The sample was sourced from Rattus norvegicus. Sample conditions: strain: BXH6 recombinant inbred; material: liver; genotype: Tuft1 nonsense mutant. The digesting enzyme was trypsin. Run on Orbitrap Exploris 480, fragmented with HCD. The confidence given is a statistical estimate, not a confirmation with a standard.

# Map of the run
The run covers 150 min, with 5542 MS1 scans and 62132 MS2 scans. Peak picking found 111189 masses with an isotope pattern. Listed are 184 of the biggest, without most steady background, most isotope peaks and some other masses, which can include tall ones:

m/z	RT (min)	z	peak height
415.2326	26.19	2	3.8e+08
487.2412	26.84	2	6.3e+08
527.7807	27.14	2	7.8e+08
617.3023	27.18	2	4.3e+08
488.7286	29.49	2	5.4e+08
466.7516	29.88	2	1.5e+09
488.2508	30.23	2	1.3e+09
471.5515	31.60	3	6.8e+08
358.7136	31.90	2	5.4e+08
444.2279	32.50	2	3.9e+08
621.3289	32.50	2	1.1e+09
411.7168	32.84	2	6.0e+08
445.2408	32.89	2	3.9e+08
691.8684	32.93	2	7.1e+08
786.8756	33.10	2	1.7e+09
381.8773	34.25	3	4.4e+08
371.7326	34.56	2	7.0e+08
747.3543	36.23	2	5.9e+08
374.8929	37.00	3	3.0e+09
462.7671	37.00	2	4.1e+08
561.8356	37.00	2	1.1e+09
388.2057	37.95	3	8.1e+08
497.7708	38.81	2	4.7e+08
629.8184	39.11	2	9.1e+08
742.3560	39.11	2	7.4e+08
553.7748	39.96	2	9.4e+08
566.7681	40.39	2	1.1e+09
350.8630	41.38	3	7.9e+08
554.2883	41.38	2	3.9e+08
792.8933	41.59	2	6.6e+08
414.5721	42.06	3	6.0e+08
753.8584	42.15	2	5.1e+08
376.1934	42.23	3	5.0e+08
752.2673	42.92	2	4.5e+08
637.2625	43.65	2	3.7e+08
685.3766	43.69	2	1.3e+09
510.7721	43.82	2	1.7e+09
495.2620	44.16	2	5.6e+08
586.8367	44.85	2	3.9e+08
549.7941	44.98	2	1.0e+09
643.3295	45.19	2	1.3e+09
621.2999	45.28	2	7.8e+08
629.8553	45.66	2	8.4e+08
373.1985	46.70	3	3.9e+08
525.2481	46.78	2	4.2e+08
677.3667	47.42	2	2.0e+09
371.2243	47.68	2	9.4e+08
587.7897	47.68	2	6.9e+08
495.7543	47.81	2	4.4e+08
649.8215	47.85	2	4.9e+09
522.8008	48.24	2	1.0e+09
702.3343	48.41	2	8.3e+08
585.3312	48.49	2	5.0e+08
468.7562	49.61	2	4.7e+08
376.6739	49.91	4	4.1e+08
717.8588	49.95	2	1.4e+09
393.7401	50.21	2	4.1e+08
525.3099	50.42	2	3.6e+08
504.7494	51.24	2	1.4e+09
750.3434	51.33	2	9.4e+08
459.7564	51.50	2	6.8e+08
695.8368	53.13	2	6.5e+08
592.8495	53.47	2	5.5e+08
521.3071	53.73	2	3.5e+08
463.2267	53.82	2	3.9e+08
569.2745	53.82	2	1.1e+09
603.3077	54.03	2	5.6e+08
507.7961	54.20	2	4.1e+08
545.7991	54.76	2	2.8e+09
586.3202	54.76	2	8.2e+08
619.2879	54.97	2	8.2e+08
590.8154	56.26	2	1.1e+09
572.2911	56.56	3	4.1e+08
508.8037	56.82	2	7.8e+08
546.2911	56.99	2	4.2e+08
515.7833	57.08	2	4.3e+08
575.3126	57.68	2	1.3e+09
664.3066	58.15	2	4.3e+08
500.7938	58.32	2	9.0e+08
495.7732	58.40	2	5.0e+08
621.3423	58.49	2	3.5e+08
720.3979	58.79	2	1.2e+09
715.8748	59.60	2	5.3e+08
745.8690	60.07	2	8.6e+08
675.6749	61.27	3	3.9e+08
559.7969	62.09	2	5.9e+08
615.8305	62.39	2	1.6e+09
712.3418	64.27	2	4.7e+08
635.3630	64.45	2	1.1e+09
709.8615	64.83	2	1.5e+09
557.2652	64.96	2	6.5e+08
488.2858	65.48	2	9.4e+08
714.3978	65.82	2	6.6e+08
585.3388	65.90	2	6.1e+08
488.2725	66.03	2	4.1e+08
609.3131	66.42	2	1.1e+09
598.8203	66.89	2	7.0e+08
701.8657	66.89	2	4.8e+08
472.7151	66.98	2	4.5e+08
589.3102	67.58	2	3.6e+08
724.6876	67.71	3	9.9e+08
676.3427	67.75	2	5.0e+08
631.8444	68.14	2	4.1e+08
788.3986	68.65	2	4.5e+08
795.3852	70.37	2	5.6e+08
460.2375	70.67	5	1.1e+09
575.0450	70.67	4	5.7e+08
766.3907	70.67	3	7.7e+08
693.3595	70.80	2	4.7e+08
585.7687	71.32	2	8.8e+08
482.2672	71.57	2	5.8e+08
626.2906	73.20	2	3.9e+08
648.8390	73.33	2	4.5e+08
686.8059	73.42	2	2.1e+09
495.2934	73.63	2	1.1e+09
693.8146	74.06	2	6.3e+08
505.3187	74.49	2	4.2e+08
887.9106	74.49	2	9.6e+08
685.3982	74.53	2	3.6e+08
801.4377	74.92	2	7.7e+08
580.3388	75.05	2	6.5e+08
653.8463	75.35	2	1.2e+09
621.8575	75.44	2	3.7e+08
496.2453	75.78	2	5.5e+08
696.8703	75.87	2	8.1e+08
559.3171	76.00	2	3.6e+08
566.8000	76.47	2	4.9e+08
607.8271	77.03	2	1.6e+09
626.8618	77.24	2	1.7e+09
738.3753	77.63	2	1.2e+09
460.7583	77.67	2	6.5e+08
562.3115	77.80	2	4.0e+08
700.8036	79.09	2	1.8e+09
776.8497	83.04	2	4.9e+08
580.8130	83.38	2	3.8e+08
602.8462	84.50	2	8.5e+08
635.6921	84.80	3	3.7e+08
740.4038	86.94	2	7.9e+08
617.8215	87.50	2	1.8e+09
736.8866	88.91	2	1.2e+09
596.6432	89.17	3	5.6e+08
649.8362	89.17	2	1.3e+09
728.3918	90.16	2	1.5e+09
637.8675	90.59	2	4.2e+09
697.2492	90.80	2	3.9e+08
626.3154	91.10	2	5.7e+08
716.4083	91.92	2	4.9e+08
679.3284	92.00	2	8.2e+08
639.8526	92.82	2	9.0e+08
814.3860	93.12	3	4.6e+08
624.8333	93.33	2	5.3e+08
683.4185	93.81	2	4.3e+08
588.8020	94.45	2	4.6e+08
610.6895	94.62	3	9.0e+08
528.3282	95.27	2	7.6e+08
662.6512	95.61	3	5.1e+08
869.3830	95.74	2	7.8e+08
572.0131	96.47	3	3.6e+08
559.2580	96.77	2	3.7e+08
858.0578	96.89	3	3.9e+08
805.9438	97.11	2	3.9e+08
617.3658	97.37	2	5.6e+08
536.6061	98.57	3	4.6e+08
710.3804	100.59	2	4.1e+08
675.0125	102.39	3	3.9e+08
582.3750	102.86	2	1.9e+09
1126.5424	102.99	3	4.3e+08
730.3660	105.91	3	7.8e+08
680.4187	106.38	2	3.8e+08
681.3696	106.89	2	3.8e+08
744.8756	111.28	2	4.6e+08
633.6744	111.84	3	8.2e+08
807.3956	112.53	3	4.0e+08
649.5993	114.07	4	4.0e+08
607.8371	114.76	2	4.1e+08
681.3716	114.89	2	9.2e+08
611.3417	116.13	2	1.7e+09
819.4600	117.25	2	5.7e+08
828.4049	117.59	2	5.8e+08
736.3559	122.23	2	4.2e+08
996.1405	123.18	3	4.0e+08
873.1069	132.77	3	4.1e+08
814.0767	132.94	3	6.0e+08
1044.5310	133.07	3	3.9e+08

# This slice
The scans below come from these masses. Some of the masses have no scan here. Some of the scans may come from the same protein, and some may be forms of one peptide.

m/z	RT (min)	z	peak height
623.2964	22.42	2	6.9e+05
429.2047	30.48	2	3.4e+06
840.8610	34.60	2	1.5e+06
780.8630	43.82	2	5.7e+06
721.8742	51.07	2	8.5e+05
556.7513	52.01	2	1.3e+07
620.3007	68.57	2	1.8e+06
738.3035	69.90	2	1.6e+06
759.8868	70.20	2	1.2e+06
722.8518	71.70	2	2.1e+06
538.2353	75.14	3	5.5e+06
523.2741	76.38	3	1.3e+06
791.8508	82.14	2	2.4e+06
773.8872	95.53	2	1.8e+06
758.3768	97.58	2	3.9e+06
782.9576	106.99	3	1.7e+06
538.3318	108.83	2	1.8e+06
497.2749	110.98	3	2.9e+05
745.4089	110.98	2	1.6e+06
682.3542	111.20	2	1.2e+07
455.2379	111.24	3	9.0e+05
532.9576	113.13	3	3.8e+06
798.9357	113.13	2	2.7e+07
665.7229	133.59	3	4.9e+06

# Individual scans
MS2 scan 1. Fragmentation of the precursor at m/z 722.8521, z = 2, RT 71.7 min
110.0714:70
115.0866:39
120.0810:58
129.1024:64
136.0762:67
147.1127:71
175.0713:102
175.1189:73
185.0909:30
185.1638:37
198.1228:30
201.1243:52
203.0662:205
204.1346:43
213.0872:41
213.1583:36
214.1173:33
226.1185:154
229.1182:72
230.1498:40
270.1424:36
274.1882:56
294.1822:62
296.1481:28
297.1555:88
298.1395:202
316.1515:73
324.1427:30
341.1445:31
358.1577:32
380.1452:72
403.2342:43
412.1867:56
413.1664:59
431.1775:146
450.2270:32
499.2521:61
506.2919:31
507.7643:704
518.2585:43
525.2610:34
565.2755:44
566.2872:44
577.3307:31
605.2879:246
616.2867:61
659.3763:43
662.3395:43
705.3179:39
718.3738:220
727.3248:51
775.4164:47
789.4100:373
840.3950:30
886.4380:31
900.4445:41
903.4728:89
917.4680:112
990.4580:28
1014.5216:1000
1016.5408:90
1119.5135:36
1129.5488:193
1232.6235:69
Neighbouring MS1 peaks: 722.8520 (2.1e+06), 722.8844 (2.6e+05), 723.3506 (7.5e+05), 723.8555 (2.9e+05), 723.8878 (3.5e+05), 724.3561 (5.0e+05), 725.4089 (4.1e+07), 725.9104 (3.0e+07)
Fragment assignments: {"y1 +R": 175.1189, "y2 +V": 274.1882, "y3 +E": 403.2342, "y4 +D": 518.2585, "y5 +S": 605.2879, "y6 +L": 718.3738, "y7 +A": 789.4100, "y8 +Q": 917.4680, "y9 +P": 1014.5216, "y9^2": 507.7643, "y10 +D": 1129.5488, "y10^2": 565.2755, "b2 +DS": 203.0662, "b3 +L": 316.1515, "b4 +D": 431.1775, "b7 +PQA": 727.3248, "y8-NH3": 900.4445, "y9-NH3^2": 499.2521, "b3-H2O": 298.1395, "b4-H2O": 413.1664, "a2": 175.0713, "int. DP-CO": 185.0909, "int. PQ-CO": 198.1228, "int. SL": 201.1243, "int. DP": 213.0872, "int. PQ": 226.1185, "int. LD": 229.1182, "int. PQA": 297.1555, "int. DPQ": 341.1445}
Candidates, best first: {"DSLDPQALSDEVR": "99%"}
Protein: Apolipoprotein A-V (Apoa5, Q9QUH3)

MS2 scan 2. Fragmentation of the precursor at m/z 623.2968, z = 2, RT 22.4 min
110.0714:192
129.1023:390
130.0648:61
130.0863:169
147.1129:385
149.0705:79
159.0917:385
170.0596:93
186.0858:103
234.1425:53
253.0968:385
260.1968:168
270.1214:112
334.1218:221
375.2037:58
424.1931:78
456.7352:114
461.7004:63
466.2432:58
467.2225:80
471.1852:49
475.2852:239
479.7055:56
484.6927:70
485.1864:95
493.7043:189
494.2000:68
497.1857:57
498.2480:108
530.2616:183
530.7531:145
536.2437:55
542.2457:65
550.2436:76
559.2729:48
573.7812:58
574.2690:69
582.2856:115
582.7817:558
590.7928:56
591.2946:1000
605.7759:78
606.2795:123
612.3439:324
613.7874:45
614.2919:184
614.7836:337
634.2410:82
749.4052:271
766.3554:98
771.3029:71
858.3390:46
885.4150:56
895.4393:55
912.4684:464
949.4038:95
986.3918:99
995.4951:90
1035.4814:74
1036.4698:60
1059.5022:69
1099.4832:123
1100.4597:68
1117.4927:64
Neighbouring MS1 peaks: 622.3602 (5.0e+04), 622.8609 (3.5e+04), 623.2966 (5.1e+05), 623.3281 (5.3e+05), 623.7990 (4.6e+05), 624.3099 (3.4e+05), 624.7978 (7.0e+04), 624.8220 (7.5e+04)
Fragment assignments: {"y1 +K": 147.1129, "y2 +L": 260.1968, "y4 +SQ": 475.2852, "y5 +H": 612.3439, "y6 +H": 749.4052, "y6^2": 375.2037, "y7 +Y": 912.4684, "y7^2": 456.7352, "y8 +M[Oxidation]": 1059.5022, "y8^2": 530.2616, "b2 +WM[Oxidation]": 334.1218, "b3 +Y": 497.1857, "b4 +H": 634.2410, "b5 +H": 771.3029, "b6 +S": 858.3390, "b7 +Q": 986.3918, "b7^2": 493.7043, "b8 +L": 1099.4832, "b8^2": 550.2436, "y1-H2O": 129.1023, "y1-NH3": 130.0863, "y7-NH3": 895.4393, "b2-CH4SO": 270.1214, "b7-H2O^2": 484.6927, "b7-NH3^2": 485.1864, "b8-CH4SO": 1035.4814, "precursor-CH4SO^2": 591.2946, "precursor-H2O^2": 614.2919, "precursor-NH3^2": 614.7836, "int. HSQL": 466.2432, "H immonium": 110.0714, "W immonium": 159.0917}
Candidates, best first: {"WM[Oxidation]YHHSQLK": "99%"}
Protein: Aldo-keto reductase family 7 member A3 (Akr7a3, P38918)

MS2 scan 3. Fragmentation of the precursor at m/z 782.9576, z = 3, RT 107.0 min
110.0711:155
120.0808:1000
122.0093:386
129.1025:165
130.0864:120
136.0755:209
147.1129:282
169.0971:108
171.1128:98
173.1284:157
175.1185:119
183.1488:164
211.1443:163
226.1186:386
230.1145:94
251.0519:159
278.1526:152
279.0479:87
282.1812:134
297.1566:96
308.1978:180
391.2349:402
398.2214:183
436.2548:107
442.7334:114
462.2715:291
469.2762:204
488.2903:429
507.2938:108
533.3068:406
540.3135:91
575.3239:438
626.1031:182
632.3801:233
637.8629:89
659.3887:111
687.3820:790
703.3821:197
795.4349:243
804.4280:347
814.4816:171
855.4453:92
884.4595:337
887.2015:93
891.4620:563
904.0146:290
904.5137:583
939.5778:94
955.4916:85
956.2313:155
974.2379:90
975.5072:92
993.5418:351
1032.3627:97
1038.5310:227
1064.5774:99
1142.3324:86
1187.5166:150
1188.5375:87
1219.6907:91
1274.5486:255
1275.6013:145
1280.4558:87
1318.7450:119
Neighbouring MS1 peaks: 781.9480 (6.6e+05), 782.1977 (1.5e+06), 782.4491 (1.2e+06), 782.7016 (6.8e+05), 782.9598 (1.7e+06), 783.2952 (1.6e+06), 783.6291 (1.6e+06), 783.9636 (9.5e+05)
Fragment assignments: {"y1 +K": 147.1129, "y2 +M": 278.1526, "y3 +L": 391.2349, "y4 +P": 488.2903, "y5 +S": 575.3239, "y6 +Q": 703.3821, "y7 +T": 804.4280, "y8 +S": 891.4620, "y9 +F": 1038.5310, "y10 +C[Methylthio]": 1187.5166, "y11 +S": 1274.5486, "b2 +EC[Methylthio]": 279.0479, "b7": 887.2015, "b8 +S": 974.2379, "y1-H2O": 129.1025, "y1-NH3": 130.0864, "b5-H2O": 626.1031, "b8-H2O": 956.2313, "b10-H2O": 1142.3324, "a2": 251.0519, "F immonium": 120.0808}
Candidates, best first: {"EC[Methylthio]C[Methylthio]DTQDSVSC[Methylthio]FSTQSPLMK": "99%"}
Protein: Vitamin D-binding protein (Gc, P04276)

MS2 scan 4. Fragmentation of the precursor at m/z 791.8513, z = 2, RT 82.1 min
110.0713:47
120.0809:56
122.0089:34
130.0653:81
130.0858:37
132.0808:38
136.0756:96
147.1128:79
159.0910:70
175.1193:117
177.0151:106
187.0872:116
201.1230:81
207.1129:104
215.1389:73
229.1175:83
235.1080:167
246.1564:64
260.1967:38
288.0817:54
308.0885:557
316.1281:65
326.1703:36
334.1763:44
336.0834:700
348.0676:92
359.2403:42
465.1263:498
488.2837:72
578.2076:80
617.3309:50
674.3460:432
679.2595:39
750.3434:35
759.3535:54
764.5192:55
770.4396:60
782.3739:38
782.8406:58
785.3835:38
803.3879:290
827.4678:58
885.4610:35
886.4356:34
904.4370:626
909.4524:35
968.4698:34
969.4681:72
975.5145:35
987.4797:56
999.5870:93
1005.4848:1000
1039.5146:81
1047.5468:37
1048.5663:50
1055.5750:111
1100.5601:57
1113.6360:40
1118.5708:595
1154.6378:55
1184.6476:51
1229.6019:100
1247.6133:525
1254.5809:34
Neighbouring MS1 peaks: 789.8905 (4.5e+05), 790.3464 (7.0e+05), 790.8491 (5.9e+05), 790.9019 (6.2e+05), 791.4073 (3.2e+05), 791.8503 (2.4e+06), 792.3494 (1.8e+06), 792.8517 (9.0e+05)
Fragment assignments: {"y1 +R": 175.1193, "y2 +A": 246.1564, "y3 +I": 359.2403, "y4 +E": 488.2837, "y5 +E": 617.3309, "y6 +G": 674.3460, "y7 +E": 803.3879, "y8 +T": 904.4370, "y9 +T": 1005.4848, "y10 +L": 1118.5708, "y11 +E": 1247.6133, "b2 +C[Methylthio]W": 336.0834, "b3 +E": 465.1263, "b4 +L": 578.2076, "b5 +T": 679.2595, "y7-H2O": 785.3835, "y9-H2O": 987.4797, "y10-H2O": 1100.5601, "y11-H2O": 1229.6019, "a1": 122.0089, "a2": 308.0885, "precursor-H2O^2": 782.8406, "int. LT": 215.1389, "int. WE": 316.1281, "W immonium": 159.0910}
Candidates, best first: {"C[Methylthio]WELTTEGEEIAR": "99%"}
Protein: Phenylalanine--tRNA ligase alpha subunit (Farsa, Q505J8)

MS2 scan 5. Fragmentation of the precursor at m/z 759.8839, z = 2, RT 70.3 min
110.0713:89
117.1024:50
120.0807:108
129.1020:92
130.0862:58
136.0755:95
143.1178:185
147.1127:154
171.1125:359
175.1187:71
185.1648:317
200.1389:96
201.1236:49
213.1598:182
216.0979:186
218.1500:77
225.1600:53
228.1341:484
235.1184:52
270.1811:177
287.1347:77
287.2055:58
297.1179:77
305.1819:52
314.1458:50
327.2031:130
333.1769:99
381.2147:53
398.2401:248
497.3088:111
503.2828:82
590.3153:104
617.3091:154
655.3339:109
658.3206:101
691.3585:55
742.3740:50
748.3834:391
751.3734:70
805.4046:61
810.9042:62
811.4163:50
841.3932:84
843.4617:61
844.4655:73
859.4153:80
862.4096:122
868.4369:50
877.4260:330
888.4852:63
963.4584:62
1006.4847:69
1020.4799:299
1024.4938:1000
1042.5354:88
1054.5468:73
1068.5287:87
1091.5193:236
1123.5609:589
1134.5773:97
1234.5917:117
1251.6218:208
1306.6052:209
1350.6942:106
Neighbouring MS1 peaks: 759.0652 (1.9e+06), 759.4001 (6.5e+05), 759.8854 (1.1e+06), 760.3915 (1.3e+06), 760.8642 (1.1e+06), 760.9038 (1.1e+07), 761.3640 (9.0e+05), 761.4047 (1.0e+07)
Fragment assignments: {"y1 +K": 147.1127, "y5": 658.3206, "y7 +GF": 862.4096, "y8 +T": 963.4584, "y9 +G": 1020.4799, "y10 +A": 1091.5193, "y12 +SQ": 1306.6052, "b2 +LV": 213.1598, "y1-H2O": 129.1020, "y1-NH3": 130.0862, "a2": 185.1648, "precursor-NH3^2": 751.3734, "int. GTG": 216.0979, "int. SQA": 287.1347, "F immonium": 120.0807, "Y immonium": 136.0755}
Candidates, best first: {"LVSQAGTGFSFNYK": "99%"}
Protein: Large ribosomal subunit protein bL33m (Mrpl33, A6HA41)

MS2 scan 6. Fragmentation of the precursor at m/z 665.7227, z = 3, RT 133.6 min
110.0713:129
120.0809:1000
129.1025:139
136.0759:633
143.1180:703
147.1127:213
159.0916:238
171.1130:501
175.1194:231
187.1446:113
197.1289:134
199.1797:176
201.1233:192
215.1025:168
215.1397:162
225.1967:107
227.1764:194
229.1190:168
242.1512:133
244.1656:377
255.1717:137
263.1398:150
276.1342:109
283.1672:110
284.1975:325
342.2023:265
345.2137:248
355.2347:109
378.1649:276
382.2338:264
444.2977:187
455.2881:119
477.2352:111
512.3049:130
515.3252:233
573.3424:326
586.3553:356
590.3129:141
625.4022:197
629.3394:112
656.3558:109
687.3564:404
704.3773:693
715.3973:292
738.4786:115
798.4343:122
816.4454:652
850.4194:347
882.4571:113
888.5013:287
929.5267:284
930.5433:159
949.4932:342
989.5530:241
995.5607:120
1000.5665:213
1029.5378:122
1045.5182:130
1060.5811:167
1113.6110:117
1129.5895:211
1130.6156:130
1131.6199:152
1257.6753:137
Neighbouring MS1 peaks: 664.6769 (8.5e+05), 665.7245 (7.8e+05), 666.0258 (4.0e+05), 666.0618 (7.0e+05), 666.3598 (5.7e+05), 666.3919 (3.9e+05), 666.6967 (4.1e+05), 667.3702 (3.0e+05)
Fragment assignments: {"y1 +K": 147.1127, "y2 +P": 244.1656, "y3 +T": 345.2137, "y5 +GL": 515.3252, "y6 +A": 586.3553, "y7 +E": 715.3973, "y8 +T": 816.4454, "y9 +L": 929.5267, "y10 +A": 1000.5665, "y12 +QE": 1257.6753, "y12^2": 629.3394, "b2 +AV": 171.1130, "b3 +I": 284.1975, "b5 +LD": 512.3049, "b6 +L": 625.4022, "b7 +L": 738.4786, "b9 +QE": 995.5607, "y1-H2O": 129.1025, "y8-H2O": 798.4343, "a2": 143.1180, "int. AGL": 242.1512, "int. ILD": 342.2023, "int. LLQ": 355.2347, "int. ILDL": 455.2881}
Candidates, best first: {"AVILDLLQEALTEAGLTPK": "99%"}
Protein: tRNA N6-adenosine threonylcarbamoyltransferase (Osgep, Q9WVS2)

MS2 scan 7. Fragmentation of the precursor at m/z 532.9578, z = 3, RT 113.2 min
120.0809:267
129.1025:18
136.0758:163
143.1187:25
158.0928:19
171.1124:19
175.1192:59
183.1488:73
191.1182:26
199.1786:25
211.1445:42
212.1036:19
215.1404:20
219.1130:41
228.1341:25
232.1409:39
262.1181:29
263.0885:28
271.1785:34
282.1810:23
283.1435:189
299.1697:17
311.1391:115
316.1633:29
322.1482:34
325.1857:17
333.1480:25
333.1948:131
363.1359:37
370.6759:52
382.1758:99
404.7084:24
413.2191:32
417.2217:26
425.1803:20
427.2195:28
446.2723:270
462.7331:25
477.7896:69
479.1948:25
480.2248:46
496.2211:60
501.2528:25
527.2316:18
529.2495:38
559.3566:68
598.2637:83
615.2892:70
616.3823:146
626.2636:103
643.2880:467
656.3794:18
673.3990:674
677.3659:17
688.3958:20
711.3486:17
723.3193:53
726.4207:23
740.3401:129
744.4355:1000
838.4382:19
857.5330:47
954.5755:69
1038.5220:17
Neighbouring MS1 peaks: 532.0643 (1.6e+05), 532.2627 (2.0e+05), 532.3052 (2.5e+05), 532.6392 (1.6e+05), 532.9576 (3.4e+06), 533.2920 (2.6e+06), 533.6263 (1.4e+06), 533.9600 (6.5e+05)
Fragment assignments: {"y1 +R": 175.1192, "y2 +G": 232.1409, "y4 +LT": 446.2723, "y5 +L": 559.3566, "y6 +G": 616.3823, "y7 +G": 673.3990, "y8 +A": 744.4355, "y10 +PL": 954.5755, "y10^2": 477.7896, "b2 +FY": 311.1391, "b3 +A": 382.1758, "b4 +F": 529.2495, "b5 +N": 643.2880, "b6 +P": 740.3401, "y1-NH3": 158.0928, "y3-NH3": 316.1633, "y5-H2O^2": 271.1785, "y7-NH3": 656.3794, "y8-H2O": 726.4207, "b5-NH3": 626.2636, "b6-NH3": 723.3193, "a2": 283.1435, "a4": 501.2528, "a5": 615.2892, "int. GL-CO": 143.1187, "int. GL": 171.1124, "int. PL-CO": 183.1488, "int. AF-CO": 191.1182, "int. PL": 211.1445, "int. NP": 212.1036, "int. LT": 215.1404, "int. AF": 219.1130, "int. GGL": 228.1341, "int. FN": 262.1181, "int. PLA": 282.1810, "int. LAGG": 299.1697, "int. NPL": 325.1857, "int. YAFN": 496.2211, "F immonium": 120.0809, "Y immonium": 136.0758}
Candidates, best first: {"FYAFNPLAGGLLTGR": "99%"}
Protein: Aldo-keto reductase family 7 member A3 (Akr7a3, P38918)

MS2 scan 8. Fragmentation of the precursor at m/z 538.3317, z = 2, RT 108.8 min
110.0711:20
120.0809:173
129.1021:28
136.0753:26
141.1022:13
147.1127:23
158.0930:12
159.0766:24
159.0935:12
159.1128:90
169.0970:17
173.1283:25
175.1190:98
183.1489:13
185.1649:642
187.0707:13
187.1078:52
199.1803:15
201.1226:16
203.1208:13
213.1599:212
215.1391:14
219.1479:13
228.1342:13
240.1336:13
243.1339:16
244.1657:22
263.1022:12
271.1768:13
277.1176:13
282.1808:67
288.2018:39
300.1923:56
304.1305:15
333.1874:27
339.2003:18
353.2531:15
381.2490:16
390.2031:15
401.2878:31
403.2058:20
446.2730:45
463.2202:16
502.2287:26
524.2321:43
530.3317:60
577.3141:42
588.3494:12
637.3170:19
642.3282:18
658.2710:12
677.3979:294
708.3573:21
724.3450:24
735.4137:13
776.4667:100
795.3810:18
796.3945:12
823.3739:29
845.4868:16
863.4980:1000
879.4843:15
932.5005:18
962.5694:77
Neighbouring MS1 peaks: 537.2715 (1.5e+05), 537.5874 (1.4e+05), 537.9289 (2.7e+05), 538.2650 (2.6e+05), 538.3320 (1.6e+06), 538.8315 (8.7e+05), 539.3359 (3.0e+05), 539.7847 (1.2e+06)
Fragment assignments: {"y1 +R": 175.1190, "y2 +L": 288.2018, "y3 +L": 401.2878, "y4 +E": 530.3317, "y5 +F": 677.3979, "y5^2": 339.2003, "y6 +V": 776.4667, "y7 +S": 863.4980, "y8 +V": 962.5694, "b2 +LV": 213.1599, "b3 +S": 300.1923, "y1-NH3": 158.0930, "y2-NH3": 271.1768, "y7-H2O": 845.4868, "b3-H2O": 282.1808, "b4-H2O": 381.2490, "a2": 185.1649, "int. VS-CO": 159.1128, "int. VS-H2O": 169.0970, "int. VS": 187.1078, "int. EL-CO": 215.1391, "int. EL": 243.1339, "int. FE": 277.1176, "int. FEL": 390.2031, "int. SVFE": 463.2202, "F immonium": 120.0809}
Candidates, best first: {"LVSVFELLR": "99%"}
Protein: Solute carrier family 2 member 9 (Slc2a9, A0A8I6AVN8)

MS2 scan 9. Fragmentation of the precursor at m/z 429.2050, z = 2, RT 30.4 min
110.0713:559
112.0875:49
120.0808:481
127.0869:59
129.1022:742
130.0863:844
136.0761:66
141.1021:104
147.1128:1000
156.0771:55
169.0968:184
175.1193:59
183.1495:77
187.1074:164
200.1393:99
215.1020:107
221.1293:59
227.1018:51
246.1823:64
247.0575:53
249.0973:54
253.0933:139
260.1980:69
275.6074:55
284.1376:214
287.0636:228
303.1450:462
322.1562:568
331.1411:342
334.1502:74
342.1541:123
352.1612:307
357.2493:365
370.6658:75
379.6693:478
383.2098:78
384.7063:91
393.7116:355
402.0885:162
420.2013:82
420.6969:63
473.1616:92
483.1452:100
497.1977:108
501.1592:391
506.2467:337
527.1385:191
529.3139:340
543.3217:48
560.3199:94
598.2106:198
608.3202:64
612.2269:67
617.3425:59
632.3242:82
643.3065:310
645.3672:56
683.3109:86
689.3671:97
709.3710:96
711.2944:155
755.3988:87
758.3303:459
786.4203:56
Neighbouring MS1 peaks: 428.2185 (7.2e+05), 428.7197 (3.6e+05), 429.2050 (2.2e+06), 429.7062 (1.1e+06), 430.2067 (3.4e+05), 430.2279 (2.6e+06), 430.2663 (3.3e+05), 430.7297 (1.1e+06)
Fragment assignments: {"y1 +K": 147.1128, "y2 +I": 260.1980, "y3 +P": 357.2493, "y4 +C[Methylthio]": 506.2467, "y5 +H": 643.3065, "y5^2": 322.1562, "y6 +D": 758.3303, "y6^2": 379.6693, "b2 +VD": 215.1020, "b3 +H": 352.1612, "b4 +C[Methylthio]": 501.1592, "b5 +P": 598.2106, "b6 +I": 711.2944, "y1-H2O": 129.1022, "y1-NH3": 130.0863, "y6-H2O^2": 370.6658, "b3-H2O": 334.1502, "b4-H2O": 483.1452, "a2": 187.1074, "a4": 473.1616, "precursor-H2O^2": 420.2013, "int. C[Methylthio]P": 247.0575, "int. DH": 253.0933, "int. HC[Methylthio]": 287.0636, "int. DHC[Methylthio]": 402.0885, "int. HC[Methylthio]PI": 497.1977, "H immonium": 110.0713}
Candidates, best first: {"VDHC[Methylthio]PIK": "99%"}
Protein: peptidylprolyl isomerase (Fkbp2, D3ZZR9)

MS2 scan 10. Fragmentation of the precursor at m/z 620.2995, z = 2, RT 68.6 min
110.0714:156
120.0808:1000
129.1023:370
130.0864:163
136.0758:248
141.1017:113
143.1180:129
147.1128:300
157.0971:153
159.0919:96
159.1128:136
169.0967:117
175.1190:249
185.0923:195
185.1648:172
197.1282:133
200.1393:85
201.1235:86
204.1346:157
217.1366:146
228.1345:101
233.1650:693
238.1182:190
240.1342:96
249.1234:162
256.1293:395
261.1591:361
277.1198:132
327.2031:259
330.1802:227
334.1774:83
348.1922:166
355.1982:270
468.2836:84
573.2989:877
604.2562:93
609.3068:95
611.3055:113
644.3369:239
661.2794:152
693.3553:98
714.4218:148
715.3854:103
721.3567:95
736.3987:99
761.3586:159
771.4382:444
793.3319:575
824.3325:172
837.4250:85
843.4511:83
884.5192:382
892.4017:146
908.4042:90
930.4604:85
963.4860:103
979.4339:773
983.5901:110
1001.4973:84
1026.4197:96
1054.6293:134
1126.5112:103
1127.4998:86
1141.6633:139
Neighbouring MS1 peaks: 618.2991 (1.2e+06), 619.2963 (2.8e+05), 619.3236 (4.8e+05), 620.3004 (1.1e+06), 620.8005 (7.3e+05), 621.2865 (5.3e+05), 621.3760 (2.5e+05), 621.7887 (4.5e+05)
Fragment assignments: {"y1 +K": 147.1128, "y2 +G": 204.1346, "y7": 573.2989, "y8 +A": 644.3369, "y9 +C[Methylthio]": 793.3319, "y10 +V": 892.4017, "y11 +S": 979.4339, "y12 +F": 1126.5112, "b2 +IF": 261.1591, "b3 +S": 348.1922, "y1-H2O": 129.1023, "y1-NH3": 130.0864, "b3-H2O": 330.1802, "a2": 233.1650, "int. AP-CO": 141.1017, "int. AP": 169.0967, "int. FSV": 334.1774, "F immonium": 120.0808}
Candidates, best first: {"IFSVC[Methylthio]APGGGTGK": "99%"}
Protein: Lecithin retinol acyltransferase (Lrat, Q9JI61)

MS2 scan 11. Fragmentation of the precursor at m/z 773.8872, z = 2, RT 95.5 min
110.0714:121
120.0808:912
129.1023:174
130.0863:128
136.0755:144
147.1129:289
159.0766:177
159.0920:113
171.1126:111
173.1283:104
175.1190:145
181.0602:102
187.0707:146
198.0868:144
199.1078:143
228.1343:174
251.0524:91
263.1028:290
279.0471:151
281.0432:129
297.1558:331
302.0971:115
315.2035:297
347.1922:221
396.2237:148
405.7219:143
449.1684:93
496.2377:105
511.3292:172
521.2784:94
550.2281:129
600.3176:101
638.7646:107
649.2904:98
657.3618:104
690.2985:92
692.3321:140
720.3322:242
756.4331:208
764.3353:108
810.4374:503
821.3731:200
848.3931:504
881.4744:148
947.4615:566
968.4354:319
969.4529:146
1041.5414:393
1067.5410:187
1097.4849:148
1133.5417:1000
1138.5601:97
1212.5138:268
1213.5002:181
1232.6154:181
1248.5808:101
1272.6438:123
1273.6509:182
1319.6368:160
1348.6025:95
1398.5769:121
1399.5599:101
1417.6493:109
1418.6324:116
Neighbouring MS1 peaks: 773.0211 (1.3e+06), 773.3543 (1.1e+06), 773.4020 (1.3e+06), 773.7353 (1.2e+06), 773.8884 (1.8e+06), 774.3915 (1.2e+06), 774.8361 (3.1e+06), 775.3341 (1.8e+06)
Fragment assignments: {"y1 +R": 175.1190, "y4 +EMD": 550.2281, "y5 +V": 649.2904, "y6 +A": 720.3322, "y7 +Q": 848.3931, "y8 +V": 947.4615, "y9 +W": 1133.5417, "y10 +V": 1232.6154, "y11 +S": 1319.6368, "b3 +AGV": 228.1343, "b6 +SVW": 600.3176, "b4-H2O": 297.1558, "b5-H2O": 396.2237, "W immonium": 159.0920}
Candidates, best first: {"AGVSVWVQAVEMDR": "99%"}
Protein: StAR-related lipid transfer domain containing 10 (Stard10, Q5BJN1)

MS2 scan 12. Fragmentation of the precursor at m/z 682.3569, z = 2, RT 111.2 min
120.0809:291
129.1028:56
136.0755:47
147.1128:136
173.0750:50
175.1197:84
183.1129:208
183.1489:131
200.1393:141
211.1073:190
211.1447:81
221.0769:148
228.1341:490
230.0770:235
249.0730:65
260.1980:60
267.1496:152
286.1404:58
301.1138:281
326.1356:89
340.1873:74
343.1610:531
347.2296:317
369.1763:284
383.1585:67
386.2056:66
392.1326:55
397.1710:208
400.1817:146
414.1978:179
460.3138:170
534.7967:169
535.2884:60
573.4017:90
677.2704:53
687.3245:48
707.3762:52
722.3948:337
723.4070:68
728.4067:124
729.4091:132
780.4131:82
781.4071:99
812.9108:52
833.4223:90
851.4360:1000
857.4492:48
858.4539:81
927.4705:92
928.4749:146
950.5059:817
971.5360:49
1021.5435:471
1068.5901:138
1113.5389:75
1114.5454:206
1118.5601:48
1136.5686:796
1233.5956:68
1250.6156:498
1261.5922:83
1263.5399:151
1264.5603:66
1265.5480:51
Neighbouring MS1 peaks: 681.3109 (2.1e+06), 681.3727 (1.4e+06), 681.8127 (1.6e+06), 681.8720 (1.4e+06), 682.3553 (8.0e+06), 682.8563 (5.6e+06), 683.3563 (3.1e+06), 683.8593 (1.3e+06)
Fragment assignments: {"y1 +K": 147.1128, "y2 +L": 260.1980, "y3 +S": 347.2296, "y4 +L": 460.3138, "y5 +L": 573.4017, "y6 +C[Methylthio]": 722.3948, "y7 +E": 851.4360, "y8 +V": 950.5059, "y9 +A": 1021.5435, "y10 +D": 1136.5686, "y11 +N": 1250.6156, "b2 +IN": 228.1341, "b3 +D": 343.1610, "b4 +A": 414.1978, "y1-H2O": 129.1028, "y7-H2O": 833.4223, "y10-H2O": 1118.5601, "y11-NH3": 1233.5956, "b2-NH3": 211.1073, "b3-NH3": 326.1356, "b4-NH3": 397.1710, "a2": 200.1393, "a4": 386.2056, "int. ND": 230.0770, "int. DAV": 286.1404, "int. NDA": 301.1138, "int. EC[Methylthio]L": 392.1326, "int. NDAV": 400.1817}
Candidates, best first: {"INDAVEC[Methylthio]LLSLK": "99%"}
Protein: Bifunctional glutamate/proline--tRNA ligase (Eprs1, A0A8I6GJ92)

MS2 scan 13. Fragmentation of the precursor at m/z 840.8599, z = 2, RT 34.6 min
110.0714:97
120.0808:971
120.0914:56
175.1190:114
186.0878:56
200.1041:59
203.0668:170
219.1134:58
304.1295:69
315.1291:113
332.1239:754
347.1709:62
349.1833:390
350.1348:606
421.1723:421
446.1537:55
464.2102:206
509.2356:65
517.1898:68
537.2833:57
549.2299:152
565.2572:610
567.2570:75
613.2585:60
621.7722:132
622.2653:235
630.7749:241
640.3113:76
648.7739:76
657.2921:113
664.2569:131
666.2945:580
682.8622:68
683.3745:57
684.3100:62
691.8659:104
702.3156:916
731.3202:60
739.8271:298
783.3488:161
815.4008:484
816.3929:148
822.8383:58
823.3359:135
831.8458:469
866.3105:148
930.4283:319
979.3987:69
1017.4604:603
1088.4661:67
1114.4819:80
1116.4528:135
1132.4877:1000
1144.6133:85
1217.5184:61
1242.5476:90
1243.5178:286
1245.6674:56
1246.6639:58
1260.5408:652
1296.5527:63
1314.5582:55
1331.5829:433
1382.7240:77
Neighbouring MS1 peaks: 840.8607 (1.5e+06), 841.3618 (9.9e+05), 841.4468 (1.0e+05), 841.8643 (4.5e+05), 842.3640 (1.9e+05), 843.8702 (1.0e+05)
Fragment assignments: {"y1 +R": 175.1190, "y3 +SS": 349.1833, "y4 +D": 464.2102, "y5 +T": 565.2572, "y6 +H": 702.3156, "y7 +I": 815.4008, "y8 +D": 930.4283, "y9 +S": 1017.4604, "y9^2": 509.2356, "y10 +D": 1132.4877, "y11 +Q": 1260.5408, "y11^2": 630.7749, "y12 +A": 1331.5829, "y12^2": 666.2945, "y13^2 +F": 739.8271, "y14^2 +S": 783.3488, "b2 +DS": 203.0668, "b3 +F": 350.1348, "b4 +A": 421.1723, "b5 +Q": 549.2299, "b6 +D": 664.2569, "b8 +SD": 866.3105, "b9 +I": 979.3987, "b10 +H": 1116.4528, "b11 +T": 1217.5184, "y6-H2O": 684.3100, "y10-H2O": 1114.4819, "y11-NH3": 1243.5178, "y11-H2O^2": 621.7722, "y11-NH3^2": 622.2653, "y12-NH3": 1314.5582, "y12-H2O^2": 657.2921, "y13-NH3^2": 731.3202, "b3-H2O": 332.1239, "a10": 1088.4661, "precursor-H2O^2": 831.8458, "int. AQ": 200.1041, "int. FA": 219.1134, "int. AQD": 315.1291, "int. FAQ": 347.1709, "int. QDSD": 446.1537, "H immonium": 110.0714, "F immonium": 120.0808}
Candidates, best first: {"DSFAQDSDIHTDSSR": "99%"}
Protein: Acyl-CoA-binding domain-containing protein 5 (Acbd5, A0FKI7)

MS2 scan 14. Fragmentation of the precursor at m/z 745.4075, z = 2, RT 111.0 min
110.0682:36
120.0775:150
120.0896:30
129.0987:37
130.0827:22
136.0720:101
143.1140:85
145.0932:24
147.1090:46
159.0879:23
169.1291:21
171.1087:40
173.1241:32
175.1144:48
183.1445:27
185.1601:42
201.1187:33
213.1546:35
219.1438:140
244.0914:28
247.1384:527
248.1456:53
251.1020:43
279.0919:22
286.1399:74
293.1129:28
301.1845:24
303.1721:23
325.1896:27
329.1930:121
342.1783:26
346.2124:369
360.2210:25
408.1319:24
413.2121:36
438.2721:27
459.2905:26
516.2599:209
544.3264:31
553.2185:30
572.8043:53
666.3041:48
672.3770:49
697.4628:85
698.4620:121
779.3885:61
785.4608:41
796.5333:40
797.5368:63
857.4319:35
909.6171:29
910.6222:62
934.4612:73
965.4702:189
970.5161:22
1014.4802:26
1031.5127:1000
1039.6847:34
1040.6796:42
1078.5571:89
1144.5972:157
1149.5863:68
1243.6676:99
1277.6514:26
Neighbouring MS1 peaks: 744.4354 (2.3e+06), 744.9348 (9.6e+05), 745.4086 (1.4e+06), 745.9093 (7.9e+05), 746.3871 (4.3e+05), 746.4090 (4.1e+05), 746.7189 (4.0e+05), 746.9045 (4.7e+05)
Fragment assignments: {"y2 +QR": 303.1721, "y4 +QI": 544.3264, "y5 +Q": 672.3770, "y6 +I": 785.4608, "y7 +C[Methylthio]": 934.4612, "y8 +P": 1031.5127, "y8^2": 516.2599, "y9 +L": 1144.5972, "y9^2": 572.8043, "y10 +V": 1243.6676, "b3 +VFV": 346.2124, "b4 +L": 459.2905, "y8-NH3": 1014.4802}
Candidates, best first: {"VFVLPC[Methylthio]IQQIQR": "99%"}
Protein: Flotillin-1 (Flot1, Q9Z1E1)
Likely also present: VNQAIWLLC[Methylthio]TGAR [z=2] - b3 342.1783, b4 413.2121, y5 553.2185, y6 666.3041, y7 779.3885, y8 965.4702, y9 1078.5571, y10 1149.5863, y11 1277.6514

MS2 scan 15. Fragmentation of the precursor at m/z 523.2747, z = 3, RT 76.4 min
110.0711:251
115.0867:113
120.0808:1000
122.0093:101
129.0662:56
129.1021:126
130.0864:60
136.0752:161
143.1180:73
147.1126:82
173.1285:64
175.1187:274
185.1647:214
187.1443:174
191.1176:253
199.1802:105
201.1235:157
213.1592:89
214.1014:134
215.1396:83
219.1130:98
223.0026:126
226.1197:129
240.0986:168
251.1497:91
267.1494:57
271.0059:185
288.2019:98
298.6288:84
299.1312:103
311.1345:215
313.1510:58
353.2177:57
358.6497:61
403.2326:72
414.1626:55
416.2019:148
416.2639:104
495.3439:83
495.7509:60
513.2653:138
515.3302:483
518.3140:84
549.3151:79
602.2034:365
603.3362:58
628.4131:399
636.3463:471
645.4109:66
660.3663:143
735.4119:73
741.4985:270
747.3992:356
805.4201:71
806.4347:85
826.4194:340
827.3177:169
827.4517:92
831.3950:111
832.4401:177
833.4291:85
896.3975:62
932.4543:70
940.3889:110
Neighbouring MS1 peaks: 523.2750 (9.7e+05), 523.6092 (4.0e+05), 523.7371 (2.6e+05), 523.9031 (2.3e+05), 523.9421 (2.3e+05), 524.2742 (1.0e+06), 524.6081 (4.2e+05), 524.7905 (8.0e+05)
Fragment assignments: {"y1 +R": 175.1187, "y2 +L": 288.2019, "y3 +Q": 416.2639, "y4 +V": 515.3302, "y5 +I": 628.4131, "y6 +L": 741.4985, "b2 +IH": 251.1497, "b5 +C[Methylthio]SD": 602.2034, "b7 +PQ": 827.3177, "b7^2": 414.1626, "b8 +L": 940.3889, "H immonium": 110.0711}
Candidates, best first: {"IHC[Methylthio]SDPQLIVQLR": "99%"}
Protein: Tumor necrosis factor receptor type 1-associated DEATH domain protein (Tradd, A0ABK0LCX6)

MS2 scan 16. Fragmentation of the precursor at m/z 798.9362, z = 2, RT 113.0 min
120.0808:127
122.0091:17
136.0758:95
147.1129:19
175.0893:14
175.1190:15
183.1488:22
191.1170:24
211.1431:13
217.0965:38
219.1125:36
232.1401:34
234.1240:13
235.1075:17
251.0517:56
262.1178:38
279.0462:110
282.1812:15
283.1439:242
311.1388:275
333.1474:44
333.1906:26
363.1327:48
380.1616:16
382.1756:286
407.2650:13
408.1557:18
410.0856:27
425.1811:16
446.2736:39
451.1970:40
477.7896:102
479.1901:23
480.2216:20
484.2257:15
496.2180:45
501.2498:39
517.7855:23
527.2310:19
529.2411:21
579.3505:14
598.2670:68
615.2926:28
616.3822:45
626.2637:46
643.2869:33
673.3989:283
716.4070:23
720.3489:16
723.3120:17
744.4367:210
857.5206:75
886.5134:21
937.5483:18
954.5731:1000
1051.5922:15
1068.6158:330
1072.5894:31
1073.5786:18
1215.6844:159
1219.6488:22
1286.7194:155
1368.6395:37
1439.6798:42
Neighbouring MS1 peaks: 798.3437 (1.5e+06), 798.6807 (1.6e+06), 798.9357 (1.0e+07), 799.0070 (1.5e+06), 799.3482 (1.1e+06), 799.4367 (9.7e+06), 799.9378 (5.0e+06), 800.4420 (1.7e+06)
The same neutral mass as scan 7, at another charge and at about the same time. Recurring here: that scan's y1, y2, y4, y6, y7, y8, y10 and y10^2.
Fragment assignments: {"y1 +R": 175.1190, "y2 +G": 232.1401, "y3 +T": 333.1906, "y4 +L": 446.2736, "y6 +GL": 616.3822, "y7 +G": 673.3989, "y8 +A": 744.4367, "y9 +L": 857.5206, "y10 +P": 954.5731, "y10^2": 477.7896, "y11 +N": 1068.6158, "y12 +F": 1215.6844, "y13 +A": 1286.7194, "b2 +FY": 311.1388, "b3 +A": 382.1756, "b4 +F": 529.2411, "b5 +N": 643.2869, "y10-NH3": 937.5483, "y11-NH3": 1051.5922, "b5-NH3": 626.2637, "b6-NH3": 723.3120, "a2": 283.1439, "a4": 501.2498, "a5": 615.2926, "int. PL-CO": 183.1488, "int. AF-CO": 191.1170, "int. PL": 211.1431, "int. AF": 219.1125, "int. FN-CO": 234.1240, "int. YA": 235.1075, "int. FN": 262.1178, "int. PLA": 282.1812, "int. YAFN": 496.2180, "F immonium": 120.0808, "Y immonium": 136.0758}
Candidates, best first: {"FYAFNPLAGGLLTGR": "99%"}
Protein: Aldo-keto reductase family 7 member A3 (Akr7a3, P38918)

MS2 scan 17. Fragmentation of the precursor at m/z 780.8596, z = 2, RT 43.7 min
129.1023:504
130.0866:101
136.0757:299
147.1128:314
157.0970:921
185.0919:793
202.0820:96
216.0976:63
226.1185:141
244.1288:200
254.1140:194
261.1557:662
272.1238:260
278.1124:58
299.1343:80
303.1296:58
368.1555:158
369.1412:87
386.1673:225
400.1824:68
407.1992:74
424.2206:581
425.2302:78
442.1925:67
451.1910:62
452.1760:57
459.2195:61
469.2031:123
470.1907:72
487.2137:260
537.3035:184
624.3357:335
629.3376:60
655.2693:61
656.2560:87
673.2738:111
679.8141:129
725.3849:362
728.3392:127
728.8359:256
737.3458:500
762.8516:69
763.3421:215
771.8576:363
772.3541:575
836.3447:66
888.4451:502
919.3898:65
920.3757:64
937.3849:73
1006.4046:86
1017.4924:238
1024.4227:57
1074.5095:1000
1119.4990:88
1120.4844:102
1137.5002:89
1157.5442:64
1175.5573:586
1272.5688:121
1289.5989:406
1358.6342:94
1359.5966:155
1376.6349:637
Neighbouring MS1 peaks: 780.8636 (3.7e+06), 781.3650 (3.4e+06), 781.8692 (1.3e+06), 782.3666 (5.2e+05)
Fragment assignments: {"y1 +K": 147.1128, "y2 +N": 261.1557, "y3 +Y": 424.2206, "y4 +L": 537.3035, "y5 +S": 624.3357, "y6 +T": 725.3849, "y7 +Y": 888.4451, "y8 +E": 1017.4924, "y9 +G": 1074.5095, "y10 +T": 1175.5573, "y11 +N": 1289.5989, "y12 +S": 1376.6349, "y13^2 +P": 737.3458, "b2 +SP": 185.0919, "b3 +S": 272.1238, "b4 +N": 386.1673, "b5 +T": 487.2137, "b7 +GE": 673.2738, "b8 +Y": 836.3447, "b9 +T": 937.3849, "b10 +S": 1024.4227, "b11 +L": 1137.5002, "y1-H2O": 129.1023, "y1-NH3": 130.0866, "y10-H2O": 1157.5442, "y11-NH3": 1272.5688, "y12-NH3": 1359.5966, "y12-H2O^2": 679.8141, "y13-H2O^2": 728.3392, "y13-NH3^2": 728.8359, "b3-H2O": 254.1140, "b4-H2O": 368.1555, "b4-NH3": 369.1412, "b5-H2O": 469.2031, "b5-NH3": 470.1907, "b7-H2O": 655.2693, "b7-NH3": 656.2560, "b10-H2O": 1006.4046, "b11-H2O": 1119.4990, "b11-NH3": 1120.4844, "a2": 157.0970, "a3": 244.1288, "a5": 459.2195, "precursor-H2O^2": 771.8576, "precursor-NH3^2": 772.3541, "int. SN": 202.0820, "int. NT": 216.0976, "int. YN": 278.1124, "int. PSN": 299.1343, "int. SNT": 303.1296, "int. PSNT": 400.1824, "Y immonium": 136.0757}
Candidates, best first: {"SPSNTGEYTSLYNK": "99%"}
Protein: Bifunctional glutamate/proline--tRNA ligase (Eprs1, A0A8I6GJ92)

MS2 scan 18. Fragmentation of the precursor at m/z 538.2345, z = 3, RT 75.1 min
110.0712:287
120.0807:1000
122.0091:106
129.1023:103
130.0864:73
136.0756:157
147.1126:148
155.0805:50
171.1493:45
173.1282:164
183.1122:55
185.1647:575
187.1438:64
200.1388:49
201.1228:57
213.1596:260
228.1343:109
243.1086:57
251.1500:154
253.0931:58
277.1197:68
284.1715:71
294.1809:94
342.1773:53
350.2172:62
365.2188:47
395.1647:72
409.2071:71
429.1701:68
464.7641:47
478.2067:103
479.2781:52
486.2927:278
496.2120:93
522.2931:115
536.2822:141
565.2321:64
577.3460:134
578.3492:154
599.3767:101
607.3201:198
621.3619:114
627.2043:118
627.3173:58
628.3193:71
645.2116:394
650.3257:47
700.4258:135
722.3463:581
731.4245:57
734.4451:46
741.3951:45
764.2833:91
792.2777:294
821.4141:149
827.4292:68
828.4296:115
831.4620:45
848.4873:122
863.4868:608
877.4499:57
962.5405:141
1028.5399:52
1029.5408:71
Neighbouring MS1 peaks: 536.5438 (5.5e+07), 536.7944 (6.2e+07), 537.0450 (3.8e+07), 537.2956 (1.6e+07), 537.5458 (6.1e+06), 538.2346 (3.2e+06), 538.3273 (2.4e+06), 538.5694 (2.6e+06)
Fragment assignments: {"y1 +K": 147.1126, "y2 +F": 294.1809, "y3 +A": 365.2188, "y3^2": 183.1122, "y5 +GN": 536.2822, "y6 +A": 607.3201, "y7 +D": 722.3463, "y8 +V": 821.4141, "b2 +HD": 253.0931, "b4 +AA": 395.1647, "b5 +T": 496.2120, "b6 +C[Methylthio]": 645.2116, "b7 +F": 792.2777, "y1-H2O": 129.1023, "y1-NH3": 130.0864, "b5-H2O": 478.2067, "b6-H2O": 627.2043, "a7": 764.2833, "int. AGN": 243.1086, "H immonium": 110.0712, "F immonium": 120.0807}
Candidates, best first: {"HDAATC[Methylthio]FVDAGNAFK": "99%"}
Protein: Alpha-soluble NSF attachment protein (Napa, P54921)

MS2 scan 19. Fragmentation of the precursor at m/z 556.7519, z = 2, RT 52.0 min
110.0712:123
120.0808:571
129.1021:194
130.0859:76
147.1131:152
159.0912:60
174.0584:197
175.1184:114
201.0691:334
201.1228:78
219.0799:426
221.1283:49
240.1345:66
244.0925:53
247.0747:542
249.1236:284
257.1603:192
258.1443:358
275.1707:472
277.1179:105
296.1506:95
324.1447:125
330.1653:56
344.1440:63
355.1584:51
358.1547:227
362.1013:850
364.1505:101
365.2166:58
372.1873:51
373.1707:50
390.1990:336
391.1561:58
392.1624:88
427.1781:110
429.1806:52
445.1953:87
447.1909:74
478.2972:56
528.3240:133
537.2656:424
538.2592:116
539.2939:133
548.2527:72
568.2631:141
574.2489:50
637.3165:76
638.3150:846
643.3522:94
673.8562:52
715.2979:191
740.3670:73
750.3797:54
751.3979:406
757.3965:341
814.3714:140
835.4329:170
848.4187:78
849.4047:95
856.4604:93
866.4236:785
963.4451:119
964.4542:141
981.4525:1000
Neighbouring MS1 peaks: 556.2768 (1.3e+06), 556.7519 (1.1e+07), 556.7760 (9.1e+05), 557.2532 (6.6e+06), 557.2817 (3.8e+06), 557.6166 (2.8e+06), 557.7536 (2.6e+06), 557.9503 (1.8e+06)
Fragment assignments: {"y1 +K": 147.1131, "y2 +Q": 275.1707, "y3 +D": 390.1990, "y4 +F": 537.2656, "y5 +T": 638.3150, "y6 +L": 751.3979, "y7 +D": 866.4236, "y8 +D": 981.4525, "b2 +MD": 247.0747, "b3 +D": 362.1013, "y1-H2O": 129.1021, "y1-NH3": 130.0859, "y2-H2O": 257.1603, "y2-NH3": 258.1443, "y3-H2O": 372.1873, "y3-NH3": 373.1707, "y7-H2O": 848.4187, "y7-NH3": 849.4047, "y8-H2O": 963.4451, "a2": 219.0799, "int. TF-CO": 221.1283, "int. DQ": 244.0925, "int. TF": 249.1236, "int. DLT": 330.1653, "int. DDL": 344.1440, "int. TFD": 364.1505, "int. DDLT": 445.1953, "F immonium": 120.0808, "y8-H2O+i": 964.4542}
Candidates, best first: {"MDDLTFDQK": "99%"}
Protein: Gamma-butyrobetaine dioxygenase (Bbox1, Q9QZU7)
Likely also present: HWPFM[Oxidation]VVNDAGRPK [z=3] - b2 324.1447, y5 528.3240, b4 568.2631, y6 643.3522, b5 715.2979, y7 757.3965, b6 814.3714, y8 856.4604

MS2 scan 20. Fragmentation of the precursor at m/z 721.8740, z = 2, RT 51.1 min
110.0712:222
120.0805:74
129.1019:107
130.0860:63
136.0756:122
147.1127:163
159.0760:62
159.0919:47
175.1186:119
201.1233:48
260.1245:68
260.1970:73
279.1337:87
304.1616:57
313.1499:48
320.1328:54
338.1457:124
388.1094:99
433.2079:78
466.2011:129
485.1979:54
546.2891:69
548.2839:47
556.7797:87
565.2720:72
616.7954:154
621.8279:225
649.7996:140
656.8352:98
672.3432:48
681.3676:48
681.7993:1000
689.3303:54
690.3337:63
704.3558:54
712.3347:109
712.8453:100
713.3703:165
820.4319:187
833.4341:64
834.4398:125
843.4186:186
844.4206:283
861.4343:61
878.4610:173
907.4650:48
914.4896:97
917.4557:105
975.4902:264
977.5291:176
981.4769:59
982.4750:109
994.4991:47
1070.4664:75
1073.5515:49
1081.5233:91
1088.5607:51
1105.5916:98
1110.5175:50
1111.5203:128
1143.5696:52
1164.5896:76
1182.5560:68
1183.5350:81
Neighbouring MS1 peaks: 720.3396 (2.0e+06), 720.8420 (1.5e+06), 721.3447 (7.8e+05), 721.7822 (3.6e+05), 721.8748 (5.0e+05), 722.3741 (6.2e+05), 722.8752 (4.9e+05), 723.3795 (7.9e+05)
Fragment assignments: {"y1 +K": 147.1127, "y2 +L": 260.1970, "y8": 878.4610, "y9 +V": 977.5291, "y10 +Q": 1105.5916, "y11^2 +H": 621.8279, "b3 +AEH": 338.1457, "b4 +Q": 466.2011, "b5 +V": 565.2720, "b11": 1183.5350, "y1-H2O": 129.1019, "y1-NH3": 130.0860, "y8-NH3": 861.4343, "y10-NH3": 1088.5607, "b3-H2O": 320.1328, "int. DGFL": 433.2079, "H immonium": 110.0712, "F immonium": 120.0805}
Candidates, best first: {"AEHQVGEDGFLLK": "99%"}
Protein: Signal transducer and activator of transcription 5B (Stat5b, P52632)

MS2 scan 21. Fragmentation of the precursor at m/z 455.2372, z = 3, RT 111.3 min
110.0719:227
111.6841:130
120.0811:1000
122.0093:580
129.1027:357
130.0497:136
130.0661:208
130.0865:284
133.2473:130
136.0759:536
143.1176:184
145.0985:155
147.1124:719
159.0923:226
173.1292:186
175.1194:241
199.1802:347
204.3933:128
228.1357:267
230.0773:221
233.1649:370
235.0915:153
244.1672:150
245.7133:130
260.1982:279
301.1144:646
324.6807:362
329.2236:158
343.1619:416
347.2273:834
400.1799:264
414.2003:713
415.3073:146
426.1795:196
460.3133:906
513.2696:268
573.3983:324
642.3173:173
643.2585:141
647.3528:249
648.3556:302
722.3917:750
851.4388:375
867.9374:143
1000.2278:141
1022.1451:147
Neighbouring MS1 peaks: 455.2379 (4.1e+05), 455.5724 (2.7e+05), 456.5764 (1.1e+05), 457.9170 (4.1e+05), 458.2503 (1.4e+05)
The same neutral mass as scan 12, at another charge and at about the same time. The peaks in common include that scan's b4, y1, y2, y3, y4, y5, y6 and y7.
Fragment assignments: {"y1 +K": 147.1124, "y2 +L": 260.1982, "y3 +S": 347.2273, "y4 +L": 460.3133, "y5 +L": 573.3983, "y6 +C[Methylthio]": 722.3917, "y7 +E": 851.4388, "b2 +IN": 228.1357, "b3 +D": 343.1619, "b4 +A": 414.2003, "b5 +V": 513.2696, "b6 +E": 642.3173, "y1-H2O": 129.1027, "y1-NH3": 130.0865, "y3-H2O": 329.2236, "int. ND": 230.0773, "int. NDA": 301.1144}
Candidates, best first: {"INDAVEC[Methylthio]LLSLK": "99%"}
Protein: Bifunctional glutamate/proline--tRNA ligase (Eprs1, A0A8I6GJ92)

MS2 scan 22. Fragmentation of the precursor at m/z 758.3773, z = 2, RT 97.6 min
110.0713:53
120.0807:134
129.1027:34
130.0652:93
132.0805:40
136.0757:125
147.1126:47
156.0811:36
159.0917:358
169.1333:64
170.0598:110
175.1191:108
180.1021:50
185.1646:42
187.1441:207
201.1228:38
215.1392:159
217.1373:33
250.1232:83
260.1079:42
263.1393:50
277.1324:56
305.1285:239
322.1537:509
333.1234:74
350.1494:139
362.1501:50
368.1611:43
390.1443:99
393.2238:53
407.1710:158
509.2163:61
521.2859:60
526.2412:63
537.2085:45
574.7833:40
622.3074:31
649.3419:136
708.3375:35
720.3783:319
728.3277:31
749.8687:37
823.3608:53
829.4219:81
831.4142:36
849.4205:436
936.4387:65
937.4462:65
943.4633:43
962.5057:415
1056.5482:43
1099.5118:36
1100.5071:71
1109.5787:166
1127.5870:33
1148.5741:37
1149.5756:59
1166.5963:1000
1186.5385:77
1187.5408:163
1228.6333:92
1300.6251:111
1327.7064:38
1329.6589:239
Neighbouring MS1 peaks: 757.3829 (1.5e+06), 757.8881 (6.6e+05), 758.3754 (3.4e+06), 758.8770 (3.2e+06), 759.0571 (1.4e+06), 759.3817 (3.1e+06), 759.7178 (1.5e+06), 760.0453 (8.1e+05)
Fragment assignments: {"y1 +R": 175.1191, "y3 +AF": 393.2238, "y4 +Q": 521.2859, "y5 +Q": 649.3419, "y6 +A": 720.3783, "y7 +E": 849.4205, "y8 +L": 962.5057, "y9 +F": 1109.5787, "y10 +G": 1166.5963, "y11 +Y": 1329.6589, "b2 +WY": 350.1494, "b3 +G": 407.1710, "y7-H2O": 831.4142, "y10-NH3": 1149.5756, "a2": 322.1537, "int. YGF": 368.1611, "F immonium": 120.0807, "Y immonium": 136.0757, "W immonium": 159.0917}
Candidates, best first: {"WYGFLEAQQAFR": "99%"}
Protein: Bifunctional glutamate/proline--tRNA ligase (Eprs1, A0A8I6GJ92)
Likely also present: TIISYIDEQFER [z=2] - b2 215.1392, y6 823.3608, y7 936.4387, y8 1099.5118, y9 1186.5385

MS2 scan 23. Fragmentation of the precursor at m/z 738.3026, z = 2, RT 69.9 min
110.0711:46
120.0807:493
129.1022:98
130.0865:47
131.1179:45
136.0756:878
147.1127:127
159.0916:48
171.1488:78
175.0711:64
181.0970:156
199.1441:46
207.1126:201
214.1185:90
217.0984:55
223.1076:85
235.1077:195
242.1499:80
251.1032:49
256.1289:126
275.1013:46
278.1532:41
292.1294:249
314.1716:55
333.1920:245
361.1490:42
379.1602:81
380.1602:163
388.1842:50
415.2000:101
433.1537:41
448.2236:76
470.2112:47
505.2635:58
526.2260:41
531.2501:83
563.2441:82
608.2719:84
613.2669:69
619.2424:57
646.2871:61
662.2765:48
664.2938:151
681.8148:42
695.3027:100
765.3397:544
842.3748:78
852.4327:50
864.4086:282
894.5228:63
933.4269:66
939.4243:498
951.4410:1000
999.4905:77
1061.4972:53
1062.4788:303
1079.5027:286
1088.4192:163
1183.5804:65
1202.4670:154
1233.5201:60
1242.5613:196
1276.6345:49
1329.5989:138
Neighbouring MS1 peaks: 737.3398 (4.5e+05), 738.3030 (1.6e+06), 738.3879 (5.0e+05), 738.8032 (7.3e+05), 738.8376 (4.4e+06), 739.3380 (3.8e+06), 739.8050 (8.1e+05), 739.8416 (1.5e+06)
Fragment assignments: {"y1 +K": 147.1127, "y2 +M": 278.1532, "y5 +SQD": 608.2719, "y6 +S": 695.3027, "y7 +F": 842.3748, "y8 +P": 939.4243, "y8^2": 470.2112, "y9 +C[Methylthio]": 1088.4192, "y10 +N": 1202.4670, "b2 +SS": 175.0711, "b4 +VN": 388.1842, "y1-H2O": 129.1022, "y1-NH3": 130.0865, "b3-H2O": 256.1289, "int. PFSSQD": 662.2765, "F immonium": 120.0807}
Candidates, best first: {"SSVNC[Methylthio]PFSSQDMK": "99%"}
Protein: ATP-dependent RNA helicase A (Dhx9, A0A8I6ABZ7)

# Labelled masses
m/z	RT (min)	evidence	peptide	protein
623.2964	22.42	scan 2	WM[Oxidation]YHHSQLK	Akr7a3
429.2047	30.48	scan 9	VDHC[Methylthio]PIK	Fkbp2
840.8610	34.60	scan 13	DSFAQDSDIHTDSSR	Acbd5
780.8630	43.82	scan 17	SPSNTGEYTSLYNK	Eprs1
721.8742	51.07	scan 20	AEHQVGEDGFLLK	Stat5b
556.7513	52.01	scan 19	MDDLTFDQK	Bbox1
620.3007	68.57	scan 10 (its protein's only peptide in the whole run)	IFSVC[Methylthio]APGGGTGK	Lrat (rests on one peptide)
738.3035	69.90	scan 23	SSVNC[Methylthio]PFSSQDMK	Dhx9
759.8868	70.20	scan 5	LVSQAGTGFSFNYK	Mrpl33
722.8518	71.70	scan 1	DSLDPQALSDEVR	Apoa5
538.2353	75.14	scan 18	HDAATC[Methylthio]FVDAGNAFK	Napa
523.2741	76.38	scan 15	IHC[Methylthio]SDPQLIVQLR	Tradd
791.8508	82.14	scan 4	C[Methylthio]WELTTEGEEIAR	Farsa
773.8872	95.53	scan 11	AGVSVWVQAVEMDR	Stard10
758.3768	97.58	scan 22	WYGFLEAQQAFR	Eprs1
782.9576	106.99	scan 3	EC[Methylthio]C[Methylthio]DTQDSVSC[Methylthio]FSTQSPLMK	Gc
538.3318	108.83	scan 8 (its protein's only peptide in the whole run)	LVSVFELLR	Slc2a9 (rests on one peptide)
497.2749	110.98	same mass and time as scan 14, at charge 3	VFVLPC[Methylthio]IQQIQR	Flot1
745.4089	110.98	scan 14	VFVLPC[Methylthio]IQQIQR	Flot1
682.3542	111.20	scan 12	INDAVEC[Methylthio]LLSLK	Eprs1
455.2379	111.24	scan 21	INDAVEC[Methylthio]LLSLK	Eprs1
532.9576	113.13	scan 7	FYAFNPLAGGLLTGR	Akr7a3
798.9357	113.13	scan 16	FYAFNPLAGGLLTGR	Akr7a3
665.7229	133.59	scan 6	AVILDLLQEALTEAGLTPK	Osgep

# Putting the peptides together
- Scans 2, 7 and 16: 2 peptides of Aldo-keto reductase family 7 member A3 (Akr7a3, P38918). These scans cover residues 190-204 and 266-274 of its 327 residues.
- Scans 12, 17, 21 and 22: 3 peptides of Bifunctional glutamate/proline--tRNA ligase (Eprs1, A0A8I6GJ92). These scans cover residues 150-161, 823-836 and 857-868 of its 1519 residues.